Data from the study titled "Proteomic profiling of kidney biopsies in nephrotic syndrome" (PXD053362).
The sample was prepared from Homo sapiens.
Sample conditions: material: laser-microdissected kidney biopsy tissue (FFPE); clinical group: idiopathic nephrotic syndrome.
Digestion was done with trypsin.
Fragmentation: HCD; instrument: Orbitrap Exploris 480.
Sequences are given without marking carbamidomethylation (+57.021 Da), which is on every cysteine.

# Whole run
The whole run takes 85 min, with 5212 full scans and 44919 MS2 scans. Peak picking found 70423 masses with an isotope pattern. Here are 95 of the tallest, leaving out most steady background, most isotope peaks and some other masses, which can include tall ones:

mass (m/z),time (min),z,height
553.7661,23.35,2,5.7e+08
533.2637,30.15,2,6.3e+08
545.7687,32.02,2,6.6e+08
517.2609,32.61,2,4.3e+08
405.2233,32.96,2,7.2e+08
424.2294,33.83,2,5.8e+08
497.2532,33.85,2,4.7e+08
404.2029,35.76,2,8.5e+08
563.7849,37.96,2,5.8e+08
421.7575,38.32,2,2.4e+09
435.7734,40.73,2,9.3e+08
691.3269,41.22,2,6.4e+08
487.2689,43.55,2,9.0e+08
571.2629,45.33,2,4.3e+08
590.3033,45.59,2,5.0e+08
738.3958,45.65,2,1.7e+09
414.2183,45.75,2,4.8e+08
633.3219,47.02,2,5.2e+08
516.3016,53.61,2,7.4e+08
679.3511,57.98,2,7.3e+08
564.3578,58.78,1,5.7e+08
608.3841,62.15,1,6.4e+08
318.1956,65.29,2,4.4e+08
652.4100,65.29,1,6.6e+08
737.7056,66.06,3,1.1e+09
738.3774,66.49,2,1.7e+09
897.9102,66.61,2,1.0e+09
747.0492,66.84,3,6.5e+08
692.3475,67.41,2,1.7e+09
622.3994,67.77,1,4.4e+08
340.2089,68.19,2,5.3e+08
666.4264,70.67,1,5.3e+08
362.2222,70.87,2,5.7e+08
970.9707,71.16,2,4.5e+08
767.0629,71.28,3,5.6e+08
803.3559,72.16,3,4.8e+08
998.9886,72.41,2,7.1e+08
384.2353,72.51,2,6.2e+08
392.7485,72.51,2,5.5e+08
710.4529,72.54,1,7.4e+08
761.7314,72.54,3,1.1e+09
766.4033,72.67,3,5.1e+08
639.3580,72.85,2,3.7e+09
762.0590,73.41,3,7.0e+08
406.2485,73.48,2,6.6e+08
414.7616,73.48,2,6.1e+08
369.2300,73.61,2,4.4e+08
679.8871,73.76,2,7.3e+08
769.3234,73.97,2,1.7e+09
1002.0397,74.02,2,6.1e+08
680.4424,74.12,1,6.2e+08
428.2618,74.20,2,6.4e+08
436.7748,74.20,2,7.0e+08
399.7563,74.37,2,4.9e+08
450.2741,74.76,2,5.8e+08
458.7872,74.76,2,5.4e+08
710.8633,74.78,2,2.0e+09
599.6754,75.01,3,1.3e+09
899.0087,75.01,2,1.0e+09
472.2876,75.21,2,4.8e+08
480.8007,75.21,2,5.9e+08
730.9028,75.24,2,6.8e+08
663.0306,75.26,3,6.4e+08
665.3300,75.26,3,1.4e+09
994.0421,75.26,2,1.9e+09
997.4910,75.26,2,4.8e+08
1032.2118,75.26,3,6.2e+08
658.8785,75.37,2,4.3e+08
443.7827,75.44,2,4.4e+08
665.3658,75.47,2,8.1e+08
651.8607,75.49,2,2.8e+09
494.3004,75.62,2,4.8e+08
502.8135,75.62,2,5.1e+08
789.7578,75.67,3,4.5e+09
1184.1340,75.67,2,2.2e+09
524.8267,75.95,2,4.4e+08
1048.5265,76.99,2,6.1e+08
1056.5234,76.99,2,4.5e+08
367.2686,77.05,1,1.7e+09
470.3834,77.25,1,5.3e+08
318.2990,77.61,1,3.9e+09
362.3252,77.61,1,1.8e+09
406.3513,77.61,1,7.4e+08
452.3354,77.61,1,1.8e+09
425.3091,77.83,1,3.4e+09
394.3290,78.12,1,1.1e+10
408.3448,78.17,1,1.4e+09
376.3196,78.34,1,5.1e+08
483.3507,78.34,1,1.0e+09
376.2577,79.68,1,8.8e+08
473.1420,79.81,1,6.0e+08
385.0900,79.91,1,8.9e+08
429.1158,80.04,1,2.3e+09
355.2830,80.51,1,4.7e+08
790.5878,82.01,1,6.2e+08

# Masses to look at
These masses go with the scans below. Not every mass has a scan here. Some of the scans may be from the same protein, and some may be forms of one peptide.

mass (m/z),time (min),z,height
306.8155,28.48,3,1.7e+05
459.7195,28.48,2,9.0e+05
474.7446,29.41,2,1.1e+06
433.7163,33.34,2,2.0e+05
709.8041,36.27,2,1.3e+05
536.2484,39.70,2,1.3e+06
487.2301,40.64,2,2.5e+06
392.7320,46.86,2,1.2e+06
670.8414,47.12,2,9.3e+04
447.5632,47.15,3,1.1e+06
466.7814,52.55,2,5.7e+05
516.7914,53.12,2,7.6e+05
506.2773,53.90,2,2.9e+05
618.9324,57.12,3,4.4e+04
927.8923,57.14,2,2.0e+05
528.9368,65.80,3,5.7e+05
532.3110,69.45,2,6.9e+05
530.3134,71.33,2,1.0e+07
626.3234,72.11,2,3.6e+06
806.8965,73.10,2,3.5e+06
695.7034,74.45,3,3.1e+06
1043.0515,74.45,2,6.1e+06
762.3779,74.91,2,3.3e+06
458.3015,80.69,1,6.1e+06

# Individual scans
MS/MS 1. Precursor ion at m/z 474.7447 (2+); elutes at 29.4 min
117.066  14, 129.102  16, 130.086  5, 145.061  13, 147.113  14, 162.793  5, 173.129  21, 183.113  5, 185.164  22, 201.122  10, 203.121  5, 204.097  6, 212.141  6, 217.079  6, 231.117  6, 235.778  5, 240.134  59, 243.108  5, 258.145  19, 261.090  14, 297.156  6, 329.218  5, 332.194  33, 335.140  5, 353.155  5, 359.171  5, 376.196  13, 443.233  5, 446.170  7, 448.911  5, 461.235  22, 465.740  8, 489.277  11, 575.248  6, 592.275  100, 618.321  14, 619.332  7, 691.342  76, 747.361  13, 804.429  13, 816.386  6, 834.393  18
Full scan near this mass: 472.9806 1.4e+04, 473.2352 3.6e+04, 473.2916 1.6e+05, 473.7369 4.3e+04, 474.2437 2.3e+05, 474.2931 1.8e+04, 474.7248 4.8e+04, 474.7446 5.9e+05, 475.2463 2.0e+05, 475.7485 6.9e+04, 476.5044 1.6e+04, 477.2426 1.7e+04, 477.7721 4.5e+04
Rank 1: GSLVMEGQK [0.99]
Protein: Alpha-2-macroglobulin-like protein 1 (A2ML1, A8K2U0)
Fragment annotation:
117.066  14 <a(2)>, 129.102  16 <y(1)-H2O>, 130.086  5 <y(1)-NH3>, 145.061  13 <b(2)>, 147.113  14 <y(1)>, 162.793  5 <n/a>, 173.129  21 <int SL-CO>, 183.113  5 <int SL-H2O>, 185.164  22 <n/a>, 201.122  10 <int SL>, 203.121  5 <n/a>, 204.097  6 <n/a>, 212.141  6 <n/a>, 217.079  6 <n/a>, 231.117  6 <y(4)^2>, 235.778  5 <n/a>, 240.134  59 <b(3)-H2O>, 243.108  5 <n/a>, 258.145  19 <b(3)>, 261.090  14 <int ME>, 297.156  6 <n/a>, 329.218  5 <n/a>, 332.194  33 <y(3)>, 335.140  5 <n/a>, 353.155  5 <n/a>, 359.171  5 <n/a>, 376.196  13 <n/a>, 443.233  5 <n/a>, 446.170  7 <int MEGQ>, 448.911  5 <n/a>, 461.235  22 <y(4)>, 465.740  8 <prec-H2O^2>, 489.277  11 <n/a>, 575.248  6 <y(5)-NH3>, 592.275  100 <y(5)>, 618.321  14 <n/a>, 619.332  7 <n/a>, 691.342  76 <y(6)>, 747.361  13 <n/a>, 804.429  13 <y(7)>, 816.386  6 <n/a>, 834.393  18 <n/a>

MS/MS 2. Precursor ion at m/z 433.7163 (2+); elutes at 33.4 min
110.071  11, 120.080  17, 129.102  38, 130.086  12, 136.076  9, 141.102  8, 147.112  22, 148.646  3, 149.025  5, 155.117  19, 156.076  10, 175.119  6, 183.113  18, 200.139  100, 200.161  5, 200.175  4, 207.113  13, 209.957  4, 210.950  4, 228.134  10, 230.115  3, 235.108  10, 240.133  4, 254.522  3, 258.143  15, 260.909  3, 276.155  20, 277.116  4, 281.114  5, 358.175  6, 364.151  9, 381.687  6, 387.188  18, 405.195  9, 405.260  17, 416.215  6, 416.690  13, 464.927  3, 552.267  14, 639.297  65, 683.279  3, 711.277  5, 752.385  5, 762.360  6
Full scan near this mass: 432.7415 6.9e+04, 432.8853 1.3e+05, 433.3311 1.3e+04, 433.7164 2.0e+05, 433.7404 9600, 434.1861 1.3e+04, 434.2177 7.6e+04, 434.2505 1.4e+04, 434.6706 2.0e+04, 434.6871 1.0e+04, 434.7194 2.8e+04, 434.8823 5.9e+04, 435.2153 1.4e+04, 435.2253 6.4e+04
Rank 1: NISFEEK [0.99]
Protein: Alpha-2-macroglobulin-like protein 1 (A2ML1, A8K2U0)
Fragment annotation:
110.071  11 <n/a>, 120.080  17 <Imm-F>, 129.102  38 <y(1)-H2O>, 130.086  12 <y(1)-NH3>, 136.076  9 <n/a>, 141.102  8 <n/a>, 147.112  22 <y(1)>, 148.646  3 <n/a>, 149.025  5 <n/a>, 155.117  19 <n/a>, 156.076  10 <n/a>, 175.119  6 <n/a>, 183.113  18 <n/a>, 200.139  100 <a(2)>, 200.161  5 <n/a>, 200.175  4 <n/a>, 207.113  13 <int SF-CO>, 209.957  4 <n/a>, 210.950  4 <n/a>, 228.134  10 <b(2)>, 230.115  3 <n/a>, 235.108  10 <int SF>, 240.133  4 <n/a>, 254.522  3 <n/a>, 258.143  15 <y(2)-H2O>, 260.909  3 <n/a>, 276.155  20 <y(2)>, 277.116  4 <int FE>, 281.114  5 <n/a>, 358.175  6 <n/a>, 364.151  9 <int SFE>, 381.687  6 <n/a>, 387.188  18 <y(3)-H2O>, 405.195  9 <y(3)>, 405.260  17 <n/a>, 416.215  6 <n/a>, 416.690  13 <n/a>, 464.927  3 <n/a>, 552.267  14 <y(4)>, 639.297  65 <y(5)>, 683.279  3 <n/a>, 711.277  5 <n/a>, 752.385  5 <y(6)>, 762.360  6 <n/a>

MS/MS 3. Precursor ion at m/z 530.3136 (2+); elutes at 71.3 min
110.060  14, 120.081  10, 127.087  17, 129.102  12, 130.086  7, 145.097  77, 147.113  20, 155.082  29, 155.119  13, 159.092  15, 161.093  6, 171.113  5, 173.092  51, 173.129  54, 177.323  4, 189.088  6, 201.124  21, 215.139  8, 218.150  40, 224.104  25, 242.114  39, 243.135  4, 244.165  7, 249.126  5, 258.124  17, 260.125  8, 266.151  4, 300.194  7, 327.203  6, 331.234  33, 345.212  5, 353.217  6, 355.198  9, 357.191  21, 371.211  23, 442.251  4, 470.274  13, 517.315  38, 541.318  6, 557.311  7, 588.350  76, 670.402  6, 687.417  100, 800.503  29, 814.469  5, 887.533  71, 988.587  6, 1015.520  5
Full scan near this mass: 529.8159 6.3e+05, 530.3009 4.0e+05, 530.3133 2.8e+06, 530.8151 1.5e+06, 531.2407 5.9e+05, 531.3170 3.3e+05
Rank 1: ATSIVAWLAK [0.99]
Protein: Alpha-2-macroglobulin-like protein 1 (A2ML1, A8K2U0)
Fragment annotation:
110.060  14 <n/a>, 120.081  10 <n/a>, 127.087  17 <n/a>, 129.102  12 <y(1)-H2O>, 130.086  7 <y(1)-NH3>, 145.097  77 <a(2)>, 147.113  20 <y(1)>, 155.082  29 <b(2)-H2O>, 155.119  13 <n/a>, 159.092  15 <Imm-W>, 161.093  6 <int TS-CO>, 171.113  5 <int VA>, 173.092  51 <b(2)>, 173.129  54 <n/a>, 177.323  4 <n/a>, 189.088  6 <int TS>, 201.124  21 <y(2)-NH3>, 215.139  8 <n/a>, 218.150  40 <y(2)>, 224.104  25 <n/a>, 242.114  39 <b(3)-H2O>, 243.135  4 <n/a>, 244.165  7 <n/a>, 249.126  5 <n/a>, 258.124  17 <int AW>, 260.125  8 <b(3)>, 266.151  4 <n/a>, 300.194  7 <int SIV>, 327.203  6 <n/a>, 331.234  33 <y(3)>, 345.212  5 <n/a>, 353.217  6 <n/a>, 355.198  9 <b(4)-H2O>, 357.191  21 <int VAW>, 371.211  23 <n/a>, 442.251  4 <n/a>, 470.274  13 <int IVAW>, 517.315  38 <y(4)>, 541.318  6 <n/a>, 557.311  7 <n/a>, 588.350  76 <y(5)>, 670.402  6 <n/a>, 687.417  100 <y(6)>, 800.503  29 <y(7)>, 814.469  5 <n/a>, 887.533  71 <y(8)>, 988.587  6 <y(9)>, 1015.520  5 <n/a>

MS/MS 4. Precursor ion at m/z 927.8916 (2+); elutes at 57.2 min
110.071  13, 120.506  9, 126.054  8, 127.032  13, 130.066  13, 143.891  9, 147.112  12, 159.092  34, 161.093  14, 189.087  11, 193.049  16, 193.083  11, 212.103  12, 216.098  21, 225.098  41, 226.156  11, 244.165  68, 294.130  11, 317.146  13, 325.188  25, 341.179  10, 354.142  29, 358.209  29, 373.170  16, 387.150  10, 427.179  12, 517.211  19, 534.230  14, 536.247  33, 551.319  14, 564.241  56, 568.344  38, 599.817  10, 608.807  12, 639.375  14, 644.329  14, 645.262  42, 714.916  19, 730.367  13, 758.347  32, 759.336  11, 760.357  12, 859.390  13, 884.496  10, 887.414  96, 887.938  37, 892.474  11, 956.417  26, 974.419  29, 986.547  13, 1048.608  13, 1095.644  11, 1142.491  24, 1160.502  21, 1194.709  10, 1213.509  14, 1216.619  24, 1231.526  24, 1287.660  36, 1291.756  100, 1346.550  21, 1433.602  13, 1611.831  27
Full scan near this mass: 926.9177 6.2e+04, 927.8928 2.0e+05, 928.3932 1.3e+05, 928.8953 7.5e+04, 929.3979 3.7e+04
Rank 1: SHEYQLESWADSQTSS [0.99]
Protein: Alpha-2-macroglobulin-like protein 1 (A2ML1, A8K2U0)
Fragment annotation:
110.071  13 <Imm-H>, 120.506  9 <n/a>, 126.054  8 <n/a>, 127.032  13 <n/a>, 130.066  13 <n/a>, 143.891  9 <n/a>, 147.112  12 <n/a>, 159.092  34 <Imm-W>, 161.093  14 <n/a>, 189.087  11 <n/a>, 193.049  16 <n/a>, 193.083  11 <y(2)>, 212.103  12 <n/a>, 216.098  21 <n/a>, 225.098  41 <b(2)>, 226.156  11 <n/a>, 244.165  68 <n/a>, 294.130  11 <y(3)>, 317.146  13 <int SQT>, 325.188  25 <n/a>, 341.179  10 <n/a>, 354.142  29 <b(3)>, 358.209  29 <n/a>, 373.170  16 <n/a>, 387.150  10 <n/a>, 427.179  12 <n/a>, 517.211  19 <b(4)>, 534.230  14 <n/a>, 536.247  33 <n/a>, 551.319  14 <n/a>, 564.241  56 <n/a>, 568.344  38 <n/a>, 599.817  10 <n/a>, 608.807  12 <n/a>, 639.375  14 <n/a>, 644.329  14 <n/a>, 645.262  42 <b(5)>, 714.916  19 <n/a>, 730.367  13 <n/a>, 758.347  32 <b(6)>, 759.336  11 <n/a>, 760.357  12 <n/a>, 859.390  13 <n/a>, 884.496  10 <n/a>, 887.414  96 <n/a>, 887.938  37 <n/a>, 892.474  11 <n/a>, 956.417  26 <b(8)-H2O>, 974.419  29 <b(8)>, 986.547  13 <n/a>, 1048.608  13 <n/a>, 1095.644  11 <n/a>, 1142.491  24 <b(9)-H2O>, 1160.502  21 <b(9)>, 1194.709  10 <n/a>, 1213.509  14 <n/a>, 1216.619  24 <n/a>, 1231.526  24 <b(10)>, 1287.660  36 <n/a>, 1291.756  100 <n/a>, 1346.550  21 <b(11)>, 1433.602  13 <b(12)>, 1611.831  27 <n/a>

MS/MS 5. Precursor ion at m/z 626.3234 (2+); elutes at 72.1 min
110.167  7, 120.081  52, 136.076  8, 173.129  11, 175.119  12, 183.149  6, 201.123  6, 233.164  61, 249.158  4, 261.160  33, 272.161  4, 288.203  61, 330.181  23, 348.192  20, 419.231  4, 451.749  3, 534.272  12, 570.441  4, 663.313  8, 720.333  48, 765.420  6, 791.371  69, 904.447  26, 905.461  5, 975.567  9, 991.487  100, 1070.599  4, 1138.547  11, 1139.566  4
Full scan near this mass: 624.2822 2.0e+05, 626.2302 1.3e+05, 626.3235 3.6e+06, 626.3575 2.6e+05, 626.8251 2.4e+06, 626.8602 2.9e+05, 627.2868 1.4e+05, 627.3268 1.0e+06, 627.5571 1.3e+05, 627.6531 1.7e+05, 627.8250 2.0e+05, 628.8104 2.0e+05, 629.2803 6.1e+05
Rank 1: IFSLAGEMDIR [0.99]
Protein: Alpha-2-macroglobulin-like protein 1 (A2ML1, A8K2U0)
Fragment annotation:
110.167  7 <n/a>, 120.081  52 <Imm-F>, 136.076  8 <n/a>, 173.129  11 <int SL-CO>, 175.119  12 <y(1)>, 183.149  6 <n/a>, 201.123  6 <int SL>, 233.164  61 <a(2)>, 249.158  4 <n/a>, 261.160  33 <b(2)>, 272.161  4 <int SLA>, 288.203  61 <y(2)>, 330.181  23 <b(3)-H2O>, 348.192  20 <b(3)>, 419.231  4 <int FSLA>, 451.749  3 <n/a>, 534.272  12 <y(4)>, 570.441  4 <n/a>, 663.313  8 <y(5)>, 720.333  48 <y(6)>, 765.420  6 <n/a>, 791.371  69 <y(7)>, 904.447  26 <y(8)>, 905.461  5 <n/a>, 975.567  9 <n/a>, 991.487  100 <y(9)>, 1070.599  4 <n/a>, 1138.547  11 <y(10)>, 1139.566  4 <n/a>

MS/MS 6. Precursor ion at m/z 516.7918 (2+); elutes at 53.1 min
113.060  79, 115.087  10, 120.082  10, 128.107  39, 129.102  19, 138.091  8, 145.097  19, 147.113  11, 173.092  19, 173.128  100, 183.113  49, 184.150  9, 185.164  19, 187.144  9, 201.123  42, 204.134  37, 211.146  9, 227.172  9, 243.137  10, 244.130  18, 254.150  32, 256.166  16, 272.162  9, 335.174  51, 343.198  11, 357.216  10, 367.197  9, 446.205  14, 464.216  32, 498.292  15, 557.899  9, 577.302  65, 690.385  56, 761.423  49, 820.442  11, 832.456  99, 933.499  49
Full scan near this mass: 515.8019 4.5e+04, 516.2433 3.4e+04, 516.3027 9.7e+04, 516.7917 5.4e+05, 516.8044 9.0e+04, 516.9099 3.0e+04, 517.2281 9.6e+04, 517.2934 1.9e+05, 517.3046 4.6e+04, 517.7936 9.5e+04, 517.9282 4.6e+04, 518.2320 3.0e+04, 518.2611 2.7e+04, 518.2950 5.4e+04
Rank 1: VTAALLEMGK [0.99]
Protein: Alpha-2-macroglobulin-like protein 1 (A2ML1, A8K2U0)
Fragment annotation:
113.060  79 <n/a>, 115.087  10 <n/a>, 120.082  10 <n/a>, 128.107  39 <n/a>, 129.102  19 <y(1)-H2O>, 138.091  8 <n/a>, 145.097  19 <int TA-CO>, 147.113  11 <y(1)>, 173.092  19 <int TA>, 173.128  100 <a(2)>, 183.113  49 <b(2)-H2O>, 184.150  9 <n/a>, 185.164  19 <n/a>, 187.144  9 <n/a>, 201.123  42 <b(2)>, 204.134  37 <y(2)>, 211.146  9 <n/a>, 227.172  9 <n/a>, 243.137  10 <n/a>, 244.130  18 <int TAA>, 254.150  32 <b(3)-H2O>, 256.166  16 <int AAL>, 272.162  9 <b(3)>, 335.174  51 <y(3)>, 343.198  11 <b(4)>, 357.216  10 <n/a>, 367.197  9 <n/a>, 446.205  14 <y(4)-H2O>, 464.216  32 <y(4)>, 498.292  15 <n/a>, 557.899  9 <n/a>, 577.302  65 <y(5)>, 690.385  56 <y(6)>, 761.423  49 <y(7)>, 820.442  11 <n/a>, 832.456  99 <y(8)>, 933.499  49 <y(9)>

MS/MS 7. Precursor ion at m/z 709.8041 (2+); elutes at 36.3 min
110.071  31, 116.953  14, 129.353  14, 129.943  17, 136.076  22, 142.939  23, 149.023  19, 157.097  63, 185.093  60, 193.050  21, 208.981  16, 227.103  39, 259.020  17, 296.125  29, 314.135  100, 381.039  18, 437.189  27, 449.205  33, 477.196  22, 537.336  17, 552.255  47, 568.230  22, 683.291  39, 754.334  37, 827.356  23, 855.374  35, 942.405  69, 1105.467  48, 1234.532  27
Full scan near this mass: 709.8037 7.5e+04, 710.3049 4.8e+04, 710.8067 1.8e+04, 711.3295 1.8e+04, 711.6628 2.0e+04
Rank 1: SPEYSTAMGAGGGHP [0.99]
Protein: Alpha-2-macroglobulin-like protein 1 (A2ML1, A8K2U0)
Fragment annotation:
110.071  31 <Imm-H>, 116.953  14 <n/a>, 129.353  14 <n/a>, 129.943  17 <n/a>, 136.076  22 <Imm-Y>, 142.939  23 <n/a>, 149.023  19 <n/a>, 157.097  63 <a(2)>, 185.093  60 <b(2)>, 193.050  21 <n/a>, 208.981  16 <n/a>, 227.103  39 <int PE>, 259.020  17 <n/a>, 296.125  29 <b(3)-H2O>, 314.135  100 <b(3)>, 381.039  18 <n/a>, 437.189  27 <n/a>, 449.205  33 <a(4)>, 477.196  22 <b(4)>, 537.336  17 <n/a>, 552.255  47 <y(7)>, 568.230  22 <n/a>, 683.291  39 <y(8)>, 754.334  37 <y(9)>, 827.356  23 <n/a>, 855.374  35 <y(10)>, 942.405  69 <y(11)>, 1105.467  48 <y(12)>, 1234.532  27 <y(13)>

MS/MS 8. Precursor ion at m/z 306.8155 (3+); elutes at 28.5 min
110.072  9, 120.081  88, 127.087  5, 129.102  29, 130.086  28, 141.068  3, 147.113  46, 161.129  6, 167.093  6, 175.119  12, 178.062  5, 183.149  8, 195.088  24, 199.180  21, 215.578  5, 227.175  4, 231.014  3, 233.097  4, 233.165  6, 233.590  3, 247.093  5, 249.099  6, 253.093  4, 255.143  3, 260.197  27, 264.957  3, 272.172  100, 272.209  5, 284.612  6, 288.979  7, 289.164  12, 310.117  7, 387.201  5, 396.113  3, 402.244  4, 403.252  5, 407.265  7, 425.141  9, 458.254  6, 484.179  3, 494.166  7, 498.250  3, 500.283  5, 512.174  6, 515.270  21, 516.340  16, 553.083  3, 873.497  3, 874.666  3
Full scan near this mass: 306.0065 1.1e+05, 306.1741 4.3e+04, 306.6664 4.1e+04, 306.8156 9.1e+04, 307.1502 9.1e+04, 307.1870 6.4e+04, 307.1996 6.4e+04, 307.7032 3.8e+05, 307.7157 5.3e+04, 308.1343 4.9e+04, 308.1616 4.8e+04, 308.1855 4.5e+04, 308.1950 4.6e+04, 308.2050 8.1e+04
Rank 1: GHDDSFLK [0.99]
Protein: Alpha-2-macroglobulin-like protein 1 (A2ML1, A8K2U0)
Fragment annotation:
110.072  9 <Imm-H>, 120.081  88 <Imm-F>, 127.087  5 <n/a>, 129.102  29 <y(1)-H2O>, 130.086  28 <y(1)-NH3>, 141.068  3 <n/a>, 147.113  46 <y(1)>, 161.129  6 <n/a>, 167.093  6 <a(2)>, 175.119  12 <n/a>, 178.062  5 <n/a>, 183.149  8 <n/a>, 195.088  24 <b(2)>, 199.180  21 <n/a>, 215.578  5 <n/a>, 227.175  4 <n/a>, 231.014  3 <n/a>, 233.097  4 <n/a>, 233.165  6 <n/a>, 233.590  3 <n/a>, 247.093  5 <n/a>, 249.099  6 <n/a>, 253.093  4 <int HD>, 255.143  3 <n/a>, 260.197  27 <y(2)>, 264.957  3 <n/a>, 272.172  100 <n/a>, 272.209  5 <n/a>, 284.612  6 <n/a>, 288.979  7 <n/a>, 289.164  12 <n/a>, 310.117  7 <b(3)>, 387.201  5 <n/a>, 396.113  3 <n/a>, 402.244  4 <n/a>, 403.252  5 <n/a>, 407.265  7 <y(3)>, 425.141  9 <b(4)>, 458.254  6 <n/a>, 484.179  3 <a(5)>, 494.166  7 <b(5)-H2O>, 498.250  3 <n/a>, 500.283  5 <n/a>, 512.174  6 <b(5)>, 515.270  21 <n/a>, 516.340  16 <n/a>, 553.083  3 <n/a>, 873.497  3 <n/a>, 874.666  3 <n/a>

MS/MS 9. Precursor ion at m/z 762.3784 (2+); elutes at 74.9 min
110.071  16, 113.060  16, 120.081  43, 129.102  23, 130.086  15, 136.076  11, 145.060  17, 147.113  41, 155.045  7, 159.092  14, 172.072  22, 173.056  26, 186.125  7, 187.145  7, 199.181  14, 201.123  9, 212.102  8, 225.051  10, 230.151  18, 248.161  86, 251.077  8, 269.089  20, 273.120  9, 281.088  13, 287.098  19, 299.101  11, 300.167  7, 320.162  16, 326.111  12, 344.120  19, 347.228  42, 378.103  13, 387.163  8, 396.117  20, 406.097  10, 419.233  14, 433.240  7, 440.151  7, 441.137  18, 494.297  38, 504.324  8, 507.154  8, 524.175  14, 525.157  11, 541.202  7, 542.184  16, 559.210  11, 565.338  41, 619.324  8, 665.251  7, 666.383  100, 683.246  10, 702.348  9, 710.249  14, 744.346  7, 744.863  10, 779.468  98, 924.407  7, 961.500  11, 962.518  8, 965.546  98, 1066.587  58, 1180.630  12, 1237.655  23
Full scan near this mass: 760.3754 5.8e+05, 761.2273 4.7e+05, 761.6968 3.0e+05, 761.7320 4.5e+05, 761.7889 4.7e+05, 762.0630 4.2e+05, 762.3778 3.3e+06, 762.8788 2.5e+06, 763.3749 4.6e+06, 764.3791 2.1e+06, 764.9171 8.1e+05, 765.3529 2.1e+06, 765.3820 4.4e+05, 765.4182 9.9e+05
Rank 1: DGNGNTWLTAFVTK [0.99]
Protein: Alpha-2-macroglobulin-like protein 1 (A2ML1, A8K2U0)
Fragment annotation:
110.071  16 <n/a>, 113.060  16 <n/a>, 120.081  43 <Imm-F>, 129.102  23 <y(1)-H2O>, 130.086  15 <y(1)-NH3>, 136.076  11 <n/a>, 145.060  17 <a(2)>, 147.113  41 <y(1)>, 155.045  7 <b(2)-H2O>, 159.092  14 <Imm-W>, 172.072  22 <int GN>, 173.056  26 <b(2)>, 186.125  7 <n/a>, 187.145  7 <n/a>, 199.181  14 <n/a>, 201.123  9 <int VT>, 212.102  8 <n/a>, 225.051  10 <n/a>, 230.151  18 <y(2)-H2O>, 248.161  86 <y(2)>, 251.077  8 <n/a>, 269.089  20 <b(3)-H2O>, 273.120  9 <int GNT>, 281.088  13 <n/a>, 287.098  19 <b(3)>, 299.101  11 <n/a>, 300.167  7 <n/a>, 320.162  16 <int TAF>, 326.111  12 <b(4)-H2O>, 344.120  19 <b(4)>, 347.228  42 <y(3)>, 378.103  13 <n/a>, 387.163  8 <int NGNT>, 396.117  20 <n/a>, 406.097  10 <n/a>, 419.233  14 <n/a>, 433.240  7 <n/a>, 440.151  7 <b(5)-H2O>, 441.137  18 <b(5)-NH3>, 494.297  38 <y(4)>, 504.324  8 <n/a>, 507.154  8 <n/a>, 524.175  14 <n/a>, 525.157  11 <n/a>, 541.202  7 <b(6)-H2O>, 542.184  16 <b(6)-NH3>, 559.210  11 <b(6)>, 565.338  41 <y(5)>, 619.324  8 <n/a>, 665.251  7 <n/a>, 666.383  100 <y(6)>, 683.246  10 <n/a>, 702.348  9 <n/a>, 710.249  14 <n/a>, 744.346  7 <n/a>, 744.863  10 <n/a>, 779.468  98 <y(7)>, 924.407  7 <n/a>, 961.500  11 <n/a>, 962.518  8 <n/a>, 965.546  98 <y(8)>, 1066.587  58 <y(9)>, 1180.630  12 <y(10)>, 1237.655  23 <y(11)>

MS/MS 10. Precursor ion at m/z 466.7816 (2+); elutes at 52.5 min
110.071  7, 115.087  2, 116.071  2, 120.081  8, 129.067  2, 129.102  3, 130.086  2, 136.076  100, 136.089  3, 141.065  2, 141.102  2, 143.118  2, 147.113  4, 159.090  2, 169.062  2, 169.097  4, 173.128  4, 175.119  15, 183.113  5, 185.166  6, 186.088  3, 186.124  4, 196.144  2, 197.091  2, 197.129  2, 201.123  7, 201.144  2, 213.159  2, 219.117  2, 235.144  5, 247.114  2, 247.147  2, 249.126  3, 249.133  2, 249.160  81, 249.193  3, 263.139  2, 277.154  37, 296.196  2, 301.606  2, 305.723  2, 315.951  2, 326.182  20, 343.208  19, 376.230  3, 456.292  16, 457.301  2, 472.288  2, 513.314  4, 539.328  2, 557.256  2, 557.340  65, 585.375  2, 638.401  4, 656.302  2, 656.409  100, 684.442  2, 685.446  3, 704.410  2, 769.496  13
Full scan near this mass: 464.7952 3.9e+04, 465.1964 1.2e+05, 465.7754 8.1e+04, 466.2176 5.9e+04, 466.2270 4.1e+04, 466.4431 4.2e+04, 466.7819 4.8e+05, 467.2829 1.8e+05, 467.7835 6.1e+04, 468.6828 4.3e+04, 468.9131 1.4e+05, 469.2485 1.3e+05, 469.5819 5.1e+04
Rank 1: YLVTLPAR [0.99]
Protein: Alpha-2-macroglobulin-like protein 1 (A2ML1, A8K2U0)
Fragment annotation:
110.071  7 <n/a>, 115.087  2 <n/a>, 116.071  2 <n/a>, 120.081  8 <n/a>, 129.067  2 <n/a>, 129.102  3 <n/a>, 130.086  2 <n/a>, 136.076  100 <Imm-Y>, 136.089  3 <n/a>, 141.065  2 <n/a>, 141.102  2 <int PA-CO>, 143.118  2 <n/a>, 147.113  4 <n/a>, 159.090  2 <n/a>, 169.062  2 <n/a>, 169.097  4 <int PA>, 173.128  4 <int VT-CO>, 175.119  15 <y(1)>, 183.113  5 <int VT-H2O>, 185.166  6 <int LV-CO>, 186.088  3 <n/a>, 186.124  4 <n/a>, 196.144  2 <n/a>, 197.091  2 <n/a>, 197.129  2 <n/a>, 201.123  7 <int VT>, 201.144  2 <n/a>, 213.159  2 <int LV>, 219.117  2 <n/a>, 235.144  5 <n/a>, 247.114  2 <n/a>, 247.147  2 <n/a>, 249.126  3 <n/a>, 249.133  2 <n/a>, 249.160  81 <a(2)>, 249.193  3 <n/a>, 263.139  2 <n/a>, 277.154  37 <b(2)>, 296.196  2 <n/a>, 301.606  2 <n/a>, 305.723  2 <n/a>, 315.951  2 <n/a>, 326.182  20 <y(3)-NH3>, 343.208  19 <y(3)>, 376.230  3 <n/a>, 456.292  16 <y(4)>, 457.301  2 <n/a>, 472.288  2 <n/a>, 513.314  4 <n/a>, 539.328  2 <y(5)-H2O>, 557.256  2 <n/a>, 557.340  65 <y(5)>, 585.375  2 <n/a>, 638.401  4 <y(6)-H2O>, 656.302  2 <n/a>, 656.409  100 <y(6)>, 684.442  2 <n/a>, 685.446  3 <n/a>, 704.410  2 <n/a>, 769.496  13 <y(7)>

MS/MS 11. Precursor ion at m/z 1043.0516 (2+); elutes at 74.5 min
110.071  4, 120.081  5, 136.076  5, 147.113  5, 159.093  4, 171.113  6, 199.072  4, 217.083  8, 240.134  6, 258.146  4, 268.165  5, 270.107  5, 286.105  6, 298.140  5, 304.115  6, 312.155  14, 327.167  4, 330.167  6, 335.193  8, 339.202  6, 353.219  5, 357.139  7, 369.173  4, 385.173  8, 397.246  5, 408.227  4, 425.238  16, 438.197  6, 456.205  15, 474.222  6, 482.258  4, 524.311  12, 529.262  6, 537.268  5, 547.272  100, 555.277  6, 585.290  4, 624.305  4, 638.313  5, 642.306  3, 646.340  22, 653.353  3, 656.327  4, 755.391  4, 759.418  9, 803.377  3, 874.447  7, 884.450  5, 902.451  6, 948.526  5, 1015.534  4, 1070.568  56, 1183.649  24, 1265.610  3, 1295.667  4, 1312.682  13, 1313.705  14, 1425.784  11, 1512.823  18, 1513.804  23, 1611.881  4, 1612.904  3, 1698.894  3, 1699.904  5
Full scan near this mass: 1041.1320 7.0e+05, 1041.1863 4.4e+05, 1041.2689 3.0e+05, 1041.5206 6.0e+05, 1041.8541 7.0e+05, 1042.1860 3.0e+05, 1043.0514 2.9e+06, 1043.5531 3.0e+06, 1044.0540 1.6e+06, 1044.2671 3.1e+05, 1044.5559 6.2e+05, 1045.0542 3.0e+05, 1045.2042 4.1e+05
Rank 1: VASESVSLELPVDIVPDSTK [0.99]
Protein: Alpha-2-macroglobulin-like protein 1 (A2ML1, A8K2U0)
Fragment annotation:
110.071  4 <n/a>, 120.081  5 <n/a>, 136.076  5 <n/a>, 147.113  5 <y(1)>, 159.093  4 <n/a>, 171.113  6 <b(2)>, 199.072  4 <int SE-H2O>, 217.083  8 <int SE>, 240.134  6 <b(3)-H2O>, 258.146  4 <b(3)>, 268.165  5 <n/a>, 270.107  5 <n/a>, 286.105  6 <int SES-H2O>, 298.140  5 <n/a>, 304.115  6 <int SES>, 312.155  14 <int PVD>, 327.167  4 <n/a>, 330.167  6 <int SLE>, 335.193  8 <y(3)>, 339.202  6 <n/a>, 353.219  5 <n/a>, 357.139  7 <n/a>, 369.173  4 <b(4)-H2O>, 385.173  8 <n/a>, 397.246  5 <n/a>, 408.227  4 <n/a>, 425.238  16 <int LPVD>, 438.197  6 <n/a>, 456.205  15 <b(5)-H2O>, 474.222  6 <b(5)>, 482.258  4 <n/a>, 524.311  12 <int PVDIV>, 529.262  6 <y(5)-H2O>, 537.268  5 <n/a>, 547.272  100 <y(5)>, 555.277  6 <b(6)-H2O>, 585.290  4 <n/a>, 624.305  4 <n/a>, 638.313  5 <n/a>, 642.306  3 <b(7)-H2O>, 646.340  22 <y(6)>, 653.353  3 <n/a>, 656.327  4 <n/a>, 755.391  4 <b(8)-H2O>, 759.418  9 <y(7)>, 803.377  3 <n/a>, 874.447  7 <y(8)>, 884.450  5 <b(9)-H2O>, 902.451  6 <b(9)>, 948.526  5 <n/a>, 1015.534  4 <b(10)>, 1070.568  56 <y(10)>, 1183.649  24 <y(11)>, 1265.610  3 <n/a>, 1295.667  4 <y(12)-NH3>, 1312.682  13 <y(12)>, 1313.705  14 <n/a>, 1425.784  11 <y(13)>, 1512.823  18 <y(14)>, 1513.804  23 <n/a>, 1611.881  4 <y(15)>, 1612.904  3 <n/a>, 1698.894  3 <y(16)>, 1699.904  5 <y(16) M+1>

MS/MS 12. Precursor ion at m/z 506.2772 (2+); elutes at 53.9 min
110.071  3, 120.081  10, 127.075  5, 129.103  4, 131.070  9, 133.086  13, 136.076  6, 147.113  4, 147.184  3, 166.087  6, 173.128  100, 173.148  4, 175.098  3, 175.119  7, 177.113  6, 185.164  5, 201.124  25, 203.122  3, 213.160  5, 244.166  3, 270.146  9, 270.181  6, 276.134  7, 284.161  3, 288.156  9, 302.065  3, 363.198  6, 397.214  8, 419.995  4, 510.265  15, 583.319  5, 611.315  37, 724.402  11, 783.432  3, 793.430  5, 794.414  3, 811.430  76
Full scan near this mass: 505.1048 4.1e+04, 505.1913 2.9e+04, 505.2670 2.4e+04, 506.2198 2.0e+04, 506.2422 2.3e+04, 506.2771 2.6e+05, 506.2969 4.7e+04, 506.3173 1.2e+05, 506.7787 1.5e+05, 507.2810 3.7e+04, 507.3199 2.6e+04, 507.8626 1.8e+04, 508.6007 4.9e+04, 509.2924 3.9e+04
Rank 1: SLSLTFTSR [0.99]
Protein: Alpha-2-macroglobulin-like protein 1 (A2ML1, A8K2U0)
Fragment annotation:
110.071  3 <n/a>, 120.081  10 <Imm-F>, 127.075  5 <n/a>, 129.103  4 <n/a>, 131.070  9 <n/a>, 133.086  13 <n/a>, 136.076  6 <n/a>, 147.113  4 <n/a>, 147.184  3 <n/a>, 166.087  6 <n/a>, 173.128  100 <a(2)>, 173.148  4 <n/a>, 175.098  3 <n/a>, 175.119  7 <y(1)>, 177.113  6 <n/a>, 185.164  5 <n/a>, 201.124  25 <b(2)>, 203.122  3 <n/a>, 213.160  5 <n/a>, 244.166  3 <n/a>, 270.146  9 <b(3)-H2O>, 270.181  6 <n/a>, 276.134  7 <n/a>, 284.161  3 <n/a>, 288.156  9 <b(3)>, 302.065  3 <n/a>, 363.198  6 <y(3)>, 397.214  8 <y(7)-H2O^2>, 419.995  4 <n/a>, 510.265  15 <y(4)>, 583.319  5 <n/a>, 611.315  37 <y(5)>, 724.402  11 <y(6)>, 783.432  3 <n/a>, 793.430  5 <n/a>, 794.414  3 <n/a>, 811.430  76 <y(7)>

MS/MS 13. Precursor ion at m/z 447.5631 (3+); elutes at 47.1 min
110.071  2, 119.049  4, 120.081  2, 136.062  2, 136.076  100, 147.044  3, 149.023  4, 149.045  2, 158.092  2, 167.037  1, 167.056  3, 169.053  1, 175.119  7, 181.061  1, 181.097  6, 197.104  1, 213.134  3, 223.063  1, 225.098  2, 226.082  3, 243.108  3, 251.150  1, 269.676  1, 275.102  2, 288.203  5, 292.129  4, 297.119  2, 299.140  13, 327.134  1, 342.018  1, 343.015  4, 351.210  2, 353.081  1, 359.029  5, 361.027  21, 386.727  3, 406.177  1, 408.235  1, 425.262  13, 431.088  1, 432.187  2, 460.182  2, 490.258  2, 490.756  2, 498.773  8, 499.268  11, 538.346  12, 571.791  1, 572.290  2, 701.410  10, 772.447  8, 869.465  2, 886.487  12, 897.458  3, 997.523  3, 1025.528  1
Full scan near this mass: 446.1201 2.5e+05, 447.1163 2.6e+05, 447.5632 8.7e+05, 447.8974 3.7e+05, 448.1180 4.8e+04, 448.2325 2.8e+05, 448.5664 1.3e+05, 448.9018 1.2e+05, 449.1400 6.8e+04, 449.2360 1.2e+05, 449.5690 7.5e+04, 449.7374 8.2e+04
Rank 1: YYQNAYLHLR [0.99]
Protein: Alpha-2-macroglobulin-like protein 1 (A2ML1, A8K2U0)
Fragment annotation:
110.071  2 <Imm-H>, 119.049  4 <n/a>, 120.081  2 <n/a>, 136.062  2 <n/a>, 136.076  100 <Imm-Y>, 147.044  3 <n/a>, 149.023  4 <n/a>, 149.045  2 <n/a>, 158.092  2 <y(1)-NH3>, 167.037  1 <n/a>, 167.056  3 <n/a>, 169.053  1 <n/a>, 175.119  7 <y(1)>, 181.061  1 <n/a>, 181.097  6 <n/a>, 197.104  1 <n/a>, 213.134  3 <y(3)^2>, 223.063  1 <n/a>, 225.098  2 <n/a>, 226.082  3 <n/a>, 243.108  3 <int QN>, 251.150  1 <int LH>, 269.676  1 <y(4)^2>, 275.102  2 <n/a>, 288.203  5 <y(2)>, 292.129  4 <int YQ>, 297.119  2 <n/a>, 299.140  13 <a(2)>, 327.134  1 <b(2)>, 342.018  1 <n/a>, 343.015  4 <n/a>, 351.210  2 <y(5)^2>, 353.081  1 <n/a>, 359.029  5 <n/a>, 361.027  21 <n/a>, 386.727  3 <y(6)^2>, 406.177  1 <n/a>, 408.235  1 <y(3)-NH3>, 425.262  13 <y(3)>, 431.088  1 <n/a>, 432.187  2 <n/a>, 460.182  2 <n/a>, 490.258  2 <n/a>, 490.756  2 <n/a>, 498.773  8 <n/a>, 499.268  11 <y(8)-NH3^2>, 538.346  12 <y(4)>, 571.791  1 <n/a>, 572.290  2 <n/a>, 701.410  10 <y(5)>, 772.447  8 <y(6)>, 869.465  2 <y(7)-NH3>, 886.487  12 <y(7)>, 897.458  3 <n/a>, 997.523  3 <y(8)-NH3>, 1025.528  1 <n/a>

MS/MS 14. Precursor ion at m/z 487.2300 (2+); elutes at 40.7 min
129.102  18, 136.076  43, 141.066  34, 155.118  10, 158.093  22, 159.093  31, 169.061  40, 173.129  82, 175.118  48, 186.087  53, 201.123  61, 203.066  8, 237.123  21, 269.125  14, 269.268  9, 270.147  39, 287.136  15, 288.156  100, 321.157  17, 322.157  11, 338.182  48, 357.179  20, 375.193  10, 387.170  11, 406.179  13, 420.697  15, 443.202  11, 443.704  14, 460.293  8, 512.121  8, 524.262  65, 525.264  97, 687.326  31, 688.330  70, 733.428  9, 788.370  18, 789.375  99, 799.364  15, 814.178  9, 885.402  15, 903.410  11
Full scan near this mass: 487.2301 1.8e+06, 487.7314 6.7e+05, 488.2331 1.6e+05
Rank 1: ANTYWYR [0.99]
Protein: Alpha-2-macroglobulin-like protein 1 (A2ML1, A8K2U0)
Fragment annotation:
129.102  18 <n/a>, 136.076  43 <Imm-Y>, 141.066  34 <n/a>, 155.118  10 <n/a>, 158.093  22 <a(2)>, 159.093  31 <Imm-W>, 169.061  40 <b(2)-NH3>, 173.129  82 <n/a>, 175.118  48 <y(1)>, 186.087  53 <b(2)>, 201.123  61 <n/a>, 203.066  8 <n/a>, 237.123  21 <n/a>, 269.125  14 <b(3)-H2O>, 269.268  9 <n/a>, 270.147  39 <n/a>, 287.136  15 <b(3)>, 288.156  100 <n/a>, 321.157  17 <y(2)-NH3>, 322.157  11 <n/a>, 338.182  48 <y(2)>, 357.179  20 <n/a>, 375.193  10 <n/a>, 387.170  11 <n/a>, 406.179  13 <n/a>, 420.697  15 <n/a>, 443.202  11 <y(6)-NH3^2>, 443.704  14 <n/a>, 460.293  8 <n/a>, 512.121  8 <n/a>, 524.262  65 <y(3)>, 525.264  97 <n/a>, 687.326  31 <y(4)>, 688.330  70 <n/a>, 733.428  9 <n/a>, 788.370  18 <y(5)>, 789.375  99 <n/a>, 799.364  15 <n/a>, 814.178  9 <n/a>, 885.402  15 <n/a>, 903.410  11 <n/a>

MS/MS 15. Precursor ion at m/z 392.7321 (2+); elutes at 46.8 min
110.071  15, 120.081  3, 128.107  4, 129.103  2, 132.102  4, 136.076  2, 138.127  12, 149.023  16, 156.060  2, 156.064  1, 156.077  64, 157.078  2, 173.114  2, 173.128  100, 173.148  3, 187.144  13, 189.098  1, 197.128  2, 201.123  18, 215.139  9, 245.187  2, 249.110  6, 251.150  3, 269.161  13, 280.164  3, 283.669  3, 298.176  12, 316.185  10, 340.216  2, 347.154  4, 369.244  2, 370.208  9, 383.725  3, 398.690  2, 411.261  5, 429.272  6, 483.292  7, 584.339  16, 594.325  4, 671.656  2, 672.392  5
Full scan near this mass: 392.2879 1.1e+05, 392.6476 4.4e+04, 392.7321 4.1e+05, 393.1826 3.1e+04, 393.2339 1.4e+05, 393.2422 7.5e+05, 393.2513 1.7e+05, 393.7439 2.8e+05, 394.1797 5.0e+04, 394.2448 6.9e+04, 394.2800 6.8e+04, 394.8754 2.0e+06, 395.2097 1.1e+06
Rank 1: SLTLTIH [0.98]
Protein: Alpha-2-macroglobulin-like protein 1 (A2ML1, A8K2U0)
Fragment annotation:
110.071  15 <Imm-H>, 120.081  3 <n/a>, 128.107  4 <n/a>, 129.103  2 <n/a>, 132.102  4 <n/a>, 136.076  2 <n/a>, 138.127  12 <n/a>, 149.023  16 <n/a>, 156.060  2 <n/a>, 156.064  1 <n/a>, 156.077  64 <y(1)>, 157.078  2 <y(1) M+1>, 173.114  2 <n/a>, 173.128  100 <a(2)>, 173.148  3 <n/a>, 187.144  13 <int LT-CO>, 189.098  1 <n/a>, 197.128  2 <int LT-H2O>, 201.123  18 <b(2)>, 215.139  9 <int LT>, 245.187  2 <n/a>, 249.110  6 <n/a>, 251.150  3 <y(2)-H2O>, 269.161  13 <y(2)>, 280.164  3 <n/a>, 283.669  3 <y(5)-H2O^2>, 298.176  12 <int TLT-H2O>, 316.185  10 <int TLT>, 340.216  2 <n/a>, 347.154  4 <n/a>, 369.244  2 <n/a>, 370.208  9 <y(3)>, 383.725  3 <prec-H2O^2>, 398.690  2 <n/a>, 411.261  5 <n/a>, 429.272  6 <int LTLT>, 483.292  7 <y(4)>, 584.339  16 <y(5)>, 594.325  4 <n/a>, 671.656  2 <n/a>, 672.392  5 <n/a>

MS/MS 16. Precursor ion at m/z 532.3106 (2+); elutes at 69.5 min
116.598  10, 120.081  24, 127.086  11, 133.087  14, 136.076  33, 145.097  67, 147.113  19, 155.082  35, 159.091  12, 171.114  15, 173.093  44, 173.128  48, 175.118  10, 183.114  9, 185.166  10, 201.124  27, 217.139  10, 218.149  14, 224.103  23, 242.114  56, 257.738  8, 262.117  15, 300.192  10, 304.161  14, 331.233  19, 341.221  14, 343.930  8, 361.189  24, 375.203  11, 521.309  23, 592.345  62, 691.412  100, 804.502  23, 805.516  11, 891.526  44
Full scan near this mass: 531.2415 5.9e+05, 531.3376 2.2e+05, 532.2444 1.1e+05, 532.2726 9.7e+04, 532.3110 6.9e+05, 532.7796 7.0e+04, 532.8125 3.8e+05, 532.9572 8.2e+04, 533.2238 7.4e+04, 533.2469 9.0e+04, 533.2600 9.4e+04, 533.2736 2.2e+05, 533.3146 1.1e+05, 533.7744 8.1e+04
Against scan 3, this peptide measures about 3.99 Da heavier. Recurring here: that scan's b(2), y(1), y(2) and y(3). Shifted by that mass: scan 3's y(4) to 521.309, y(5) to 592.345, y(6) to 691.412, y(7) to 804.502, y(8) to 891.526.
Rank 1: ATSIVAW[+3.9949]LAK [0.90]
Protein: Alpha-2-macroglobulin-like protein 1 (A2ML1, A8K2U0)
Fragment annotation:
116.598  10 <n/a>, 120.081  24 <n/a>, 127.086  11 <n/a>, 133.087  14 <n/a>, 136.076  33 <n/a>, 145.097  67 <a(2)>, 147.113  19 <y(1)>, 155.082  35 <b(2)-H2O>, 159.091  12 <Imm-W>, 171.114  15 <int VA>, 173.093  44 <b(2)>, 173.128  48 <n/a>, 175.118  10 <n/a>, 183.114  9 <n/a>, 185.166  10 <n/a>, 201.124  27 <y(2)-NH3>, 217.139  10 <n/a>, 218.149  14 <y(2)>, 224.103  23 <n/a>, 242.114  56 <b(3)-H2O>, 257.738  8 <n/a>, 262.117  15 <int AW[+3.9949]>, 300.192  10 <int SIV>, 304.161  14 <n/a>, 331.233  19 <y(3)>, 341.221  14 <n/a>, 343.930  8 <n/a>, 361.189  24 <int VAW[+3.9949]>, 375.203  11 <int AW[+3.9949]L>, 521.309  23 <y(4)>, 592.345  62 <y(5)>, 691.412  100 <y(6)>, 804.502  23 <y(7)>, 805.516  11 <n/a>, 891.526  44 <y(8)>

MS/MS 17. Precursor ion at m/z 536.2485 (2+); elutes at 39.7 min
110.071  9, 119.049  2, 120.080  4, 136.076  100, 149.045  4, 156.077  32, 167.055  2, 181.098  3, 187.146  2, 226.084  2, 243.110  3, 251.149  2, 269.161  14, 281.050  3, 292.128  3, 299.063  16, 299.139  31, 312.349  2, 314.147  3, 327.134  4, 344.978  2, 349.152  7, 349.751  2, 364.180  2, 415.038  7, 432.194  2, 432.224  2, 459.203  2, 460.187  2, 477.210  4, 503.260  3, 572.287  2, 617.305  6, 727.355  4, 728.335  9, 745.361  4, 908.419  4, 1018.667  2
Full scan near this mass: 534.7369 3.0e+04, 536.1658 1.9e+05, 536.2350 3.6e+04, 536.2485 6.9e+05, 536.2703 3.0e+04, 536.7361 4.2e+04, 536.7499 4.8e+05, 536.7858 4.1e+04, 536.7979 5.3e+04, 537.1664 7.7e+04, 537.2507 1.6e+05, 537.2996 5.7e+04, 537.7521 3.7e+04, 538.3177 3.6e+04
Against scan 13, this peptide measures about 269.19 Da lighter. Recurring here: scan 13's b(2). Moved by the same mass: scan 13's y(3) to 156.077 (y(1) here), y(4) to 269.161 (y(2) here), y(5) to 432.224 (y(3) here), y(6) to 503.260 (y(4) here), y(7) to 617.305 (y(5) here).
Rank 1: YYQNAYLH [0.99]
Protein: Alpha-2-macroglobulin-like protein 1 (A2ML1, A8K2U0)
Fragment annotation:
110.071  9 <Imm-H>, 119.049  2 <n/a>, 120.080  4 <n/a>, 136.076  100 <Imm-Y>, 149.045  4 <n/a>, 156.077  32 <y(1)>, 167.055  2 <n/a>, 181.098  3 <n/a>, 187.146  2 <n/a>, 226.084  2 <n/a>, 243.110  3 <int QN>, 251.149  2 <y(2)-H2O>, 269.161  14 <y(2)>, 281.050  3 <n/a>, 292.128  3 <int YQ>, 299.063  16 <n/a>, 299.139  31 <a(2)>, 312.349  2 <n/a>, 314.147  3 <int QNA>, 327.134  4 <b(2)>, 344.978  2 <n/a>, 349.152  7 <int NAY>, 349.751  2 <n/a>, 364.180  2 <n/a>, 415.038  7 <n/a>, 432.194  2 <n/a>, 432.224  2 <y(3)>, 459.203  2 <n/a>, 460.187  2 <n/a>, 477.210  4 <int YQNA>, 503.260  3 <y(4)>, 572.287  2 <n/a>, 617.305  6 <y(5)>, 727.355  4 <n/a>, 728.335  9 <y(6)-NH3>, 745.361  4 <y(6)>, 908.419  4 <y(7)>, 1018.667  2 <n/a>

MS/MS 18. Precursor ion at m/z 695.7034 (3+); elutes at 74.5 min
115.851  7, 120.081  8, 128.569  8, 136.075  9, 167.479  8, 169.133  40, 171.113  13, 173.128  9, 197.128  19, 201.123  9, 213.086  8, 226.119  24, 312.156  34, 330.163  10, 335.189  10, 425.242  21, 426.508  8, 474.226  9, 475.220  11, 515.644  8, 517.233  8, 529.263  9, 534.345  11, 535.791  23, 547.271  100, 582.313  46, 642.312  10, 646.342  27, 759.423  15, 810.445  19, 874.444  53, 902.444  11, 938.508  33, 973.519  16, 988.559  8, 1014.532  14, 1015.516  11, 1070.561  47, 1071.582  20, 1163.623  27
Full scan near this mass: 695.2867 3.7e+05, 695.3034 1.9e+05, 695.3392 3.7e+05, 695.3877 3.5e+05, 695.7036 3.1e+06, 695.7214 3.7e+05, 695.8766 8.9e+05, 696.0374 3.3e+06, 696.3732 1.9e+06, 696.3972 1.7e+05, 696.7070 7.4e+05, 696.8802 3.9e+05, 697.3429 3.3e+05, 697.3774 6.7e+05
Same neutral mass as scan 11, at another charge and at about the same time. The peaks in common include scan 11's b(9), b(10), y(3), y(5), y(6), y(7), y(8) and y(10).
Rank 1: VASESVSLELPVDIVPDSTK [0.99]
Protein: Alpha-2-macroglobulin-like protein 1 (A2ML1, A8K2U0)
Fragment annotation:
115.851  7 <n/a>, 120.081  8 <n/a>, 128.569  8 <n/a>, 136.075  9 <n/a>, 167.479  8 <n/a>, 169.133  40 <int PV-CO>, 171.113  13 <b(2)>, 173.128  9 <int SL-CO>, 197.128  19 <int PV>, 201.123  9 <int SL>, 213.086  8 <int PD>, 226.119  24 <n/a>, 312.156  34 <int PVD>, 330.163  10 <int SLE>, 335.189  10 <y(3)>, 425.242  21 <int LPVD>, 426.508  8 <n/a>, 474.226  9 <b(5)>, 475.220  11 <n/a>, 515.644  8 <n/a>, 517.233  8 <n/a>, 529.263  9 <y(5)-H2O>, 534.345  11 <n/a>, 535.791  23 <y(10)^2>, 547.271  100 <y(5)>, 582.313  46 <n/a>, 642.312  10 <b(7)-H2O>, 646.342  27 <y(6)>, 759.423  15 <y(7)>, 810.445  19 <n/a>, 874.444  53 <y(8)>, 902.444  11 <b(9)>, 938.508  33 <n/a>, 973.519  16 <y(9)>, 988.559  8 <n/a>, 1014.532  14 <n/a>, 1015.516  11 <b(10)>, 1070.561  47 <y(10)>, 1071.582  20 <n/a>, 1163.623  27 <n/a>

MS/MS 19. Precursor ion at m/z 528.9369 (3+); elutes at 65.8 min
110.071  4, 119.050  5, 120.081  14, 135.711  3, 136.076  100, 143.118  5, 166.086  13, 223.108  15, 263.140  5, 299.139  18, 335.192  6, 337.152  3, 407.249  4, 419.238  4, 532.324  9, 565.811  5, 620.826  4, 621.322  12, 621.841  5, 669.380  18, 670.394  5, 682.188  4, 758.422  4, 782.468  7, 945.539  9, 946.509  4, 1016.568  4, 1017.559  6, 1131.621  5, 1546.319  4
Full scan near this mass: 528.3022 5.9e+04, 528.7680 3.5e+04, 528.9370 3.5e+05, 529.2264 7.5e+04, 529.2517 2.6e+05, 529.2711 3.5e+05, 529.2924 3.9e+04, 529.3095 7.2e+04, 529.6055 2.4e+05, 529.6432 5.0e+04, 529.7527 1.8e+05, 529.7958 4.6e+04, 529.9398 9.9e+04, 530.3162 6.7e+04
Against scan 13, the neutral mass is about 244.12 Da heavier. Shifted by that mass, divided by the ion's charge: that scan's y(1) to 419.238 (y(3) here), y(2) to 532.324 (y(4) here), y(3) to 669.380 (y(5) here), y(3)^2 to 335.192 (y(5)^2 here), y(4) to 782.468 (y(6) here).
Rank 1: YYQNAYLHLRPF [0.99]
Protein: Alpha-2-macroglobulin-like protein 1 (A2ML1, A8K2U0)
Fragment annotation:
110.071  4 <Imm-H>, 119.050  5 <n/a>, 120.081  14 <Imm-F>, 135.711  3 <n/a>, 136.076  100 <Imm-Y>, 143.118  5 <n/a>, 166.086  13 <y(1)>, 223.108  15 <n/a>, 263.140  5 <y(2)>, 299.139  18 <a(2)>, 335.192  6 <y(5)^2>, 337.152  3 <n/a>, 407.249  4 <int HLR>, 419.238  4 <y(3)>, 532.324  9 <y(4)>, 565.811  5 <y(9)^2>, 620.826  4 <n/a>, 621.322  12 <y(10)-NH3^2>, 621.841  5 <n/a>, 669.380  18 <y(5)>, 670.394  5 <n/a>, 682.188  4 <n/a>, 758.422  4 <n/a>, 782.468  7 <y(6)>, 945.539  9 <y(7)>, 946.509  4 <n/a>, 1016.568  4 <y(8)>, 1017.559  6 <n/a>, 1131.621  5 <n/a>, 1546.319  4 <n/a>

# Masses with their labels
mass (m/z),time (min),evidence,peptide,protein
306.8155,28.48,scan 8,GHDDSFLK,A2ML1
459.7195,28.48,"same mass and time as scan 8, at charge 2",GHDDSFLK,A2ML1
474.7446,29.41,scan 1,GSLVMEGQK,A2ML1
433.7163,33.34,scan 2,NISFEEK,A2ML1
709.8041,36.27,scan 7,SPEYSTAMGAGGGHP,A2ML1
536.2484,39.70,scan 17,YYQNAYLH,A2ML1
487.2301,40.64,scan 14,ANTYWYR,A2ML1
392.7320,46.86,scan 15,SLTLTIH,A2ML1
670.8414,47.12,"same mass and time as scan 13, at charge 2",YYQNAYLHLR,A2ML1
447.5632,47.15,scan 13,YYQNAYLHLR,A2ML1
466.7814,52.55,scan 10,YLVTLPAR,A2ML1
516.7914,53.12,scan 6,VTAALLEMGK,A2ML1
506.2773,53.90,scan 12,SLSLTFTSR,A2ML1
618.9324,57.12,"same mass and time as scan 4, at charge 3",SHEYQLESWADSQTSS,A2ML1
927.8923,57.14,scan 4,SHEYQLESWADSQTSS,A2ML1
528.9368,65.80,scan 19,YYQNAYLHLRPF,A2ML1
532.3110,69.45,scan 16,ATSIVAW[+3.9949]LAK,A2ML1
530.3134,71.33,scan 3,ATSIVAWLAK,A2ML1
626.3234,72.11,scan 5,IFSLAGEMDIR,A2ML1
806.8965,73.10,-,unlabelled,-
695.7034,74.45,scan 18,VASESVSLELPVDIVPDSTK,A2ML1
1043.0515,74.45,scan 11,VASESVSLELPVDIVPDSTK,A2ML1
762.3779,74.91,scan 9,DGNGNTWLTAFVTK,A2ML1
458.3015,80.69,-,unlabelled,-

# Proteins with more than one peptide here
- Scans 1, 2, 3, 4, 5, 6, 7, 8, 9, 10, 11, 12, 13, 14, 15, 16, 17, 18 and 19: 17 peptides of Alpha-2-macroglobulin-like protein 1 (A2ML1, A8K2U0). These scans cover residues 23-30, 104-110, 262-268, 365-372, 434-445, 497-505, 519-527, 698-712, 829-844, 924-943, 1030-1043, 1101-1110, 1143-1153, 1218-1227 and 1346-1352 of its 1454 residues.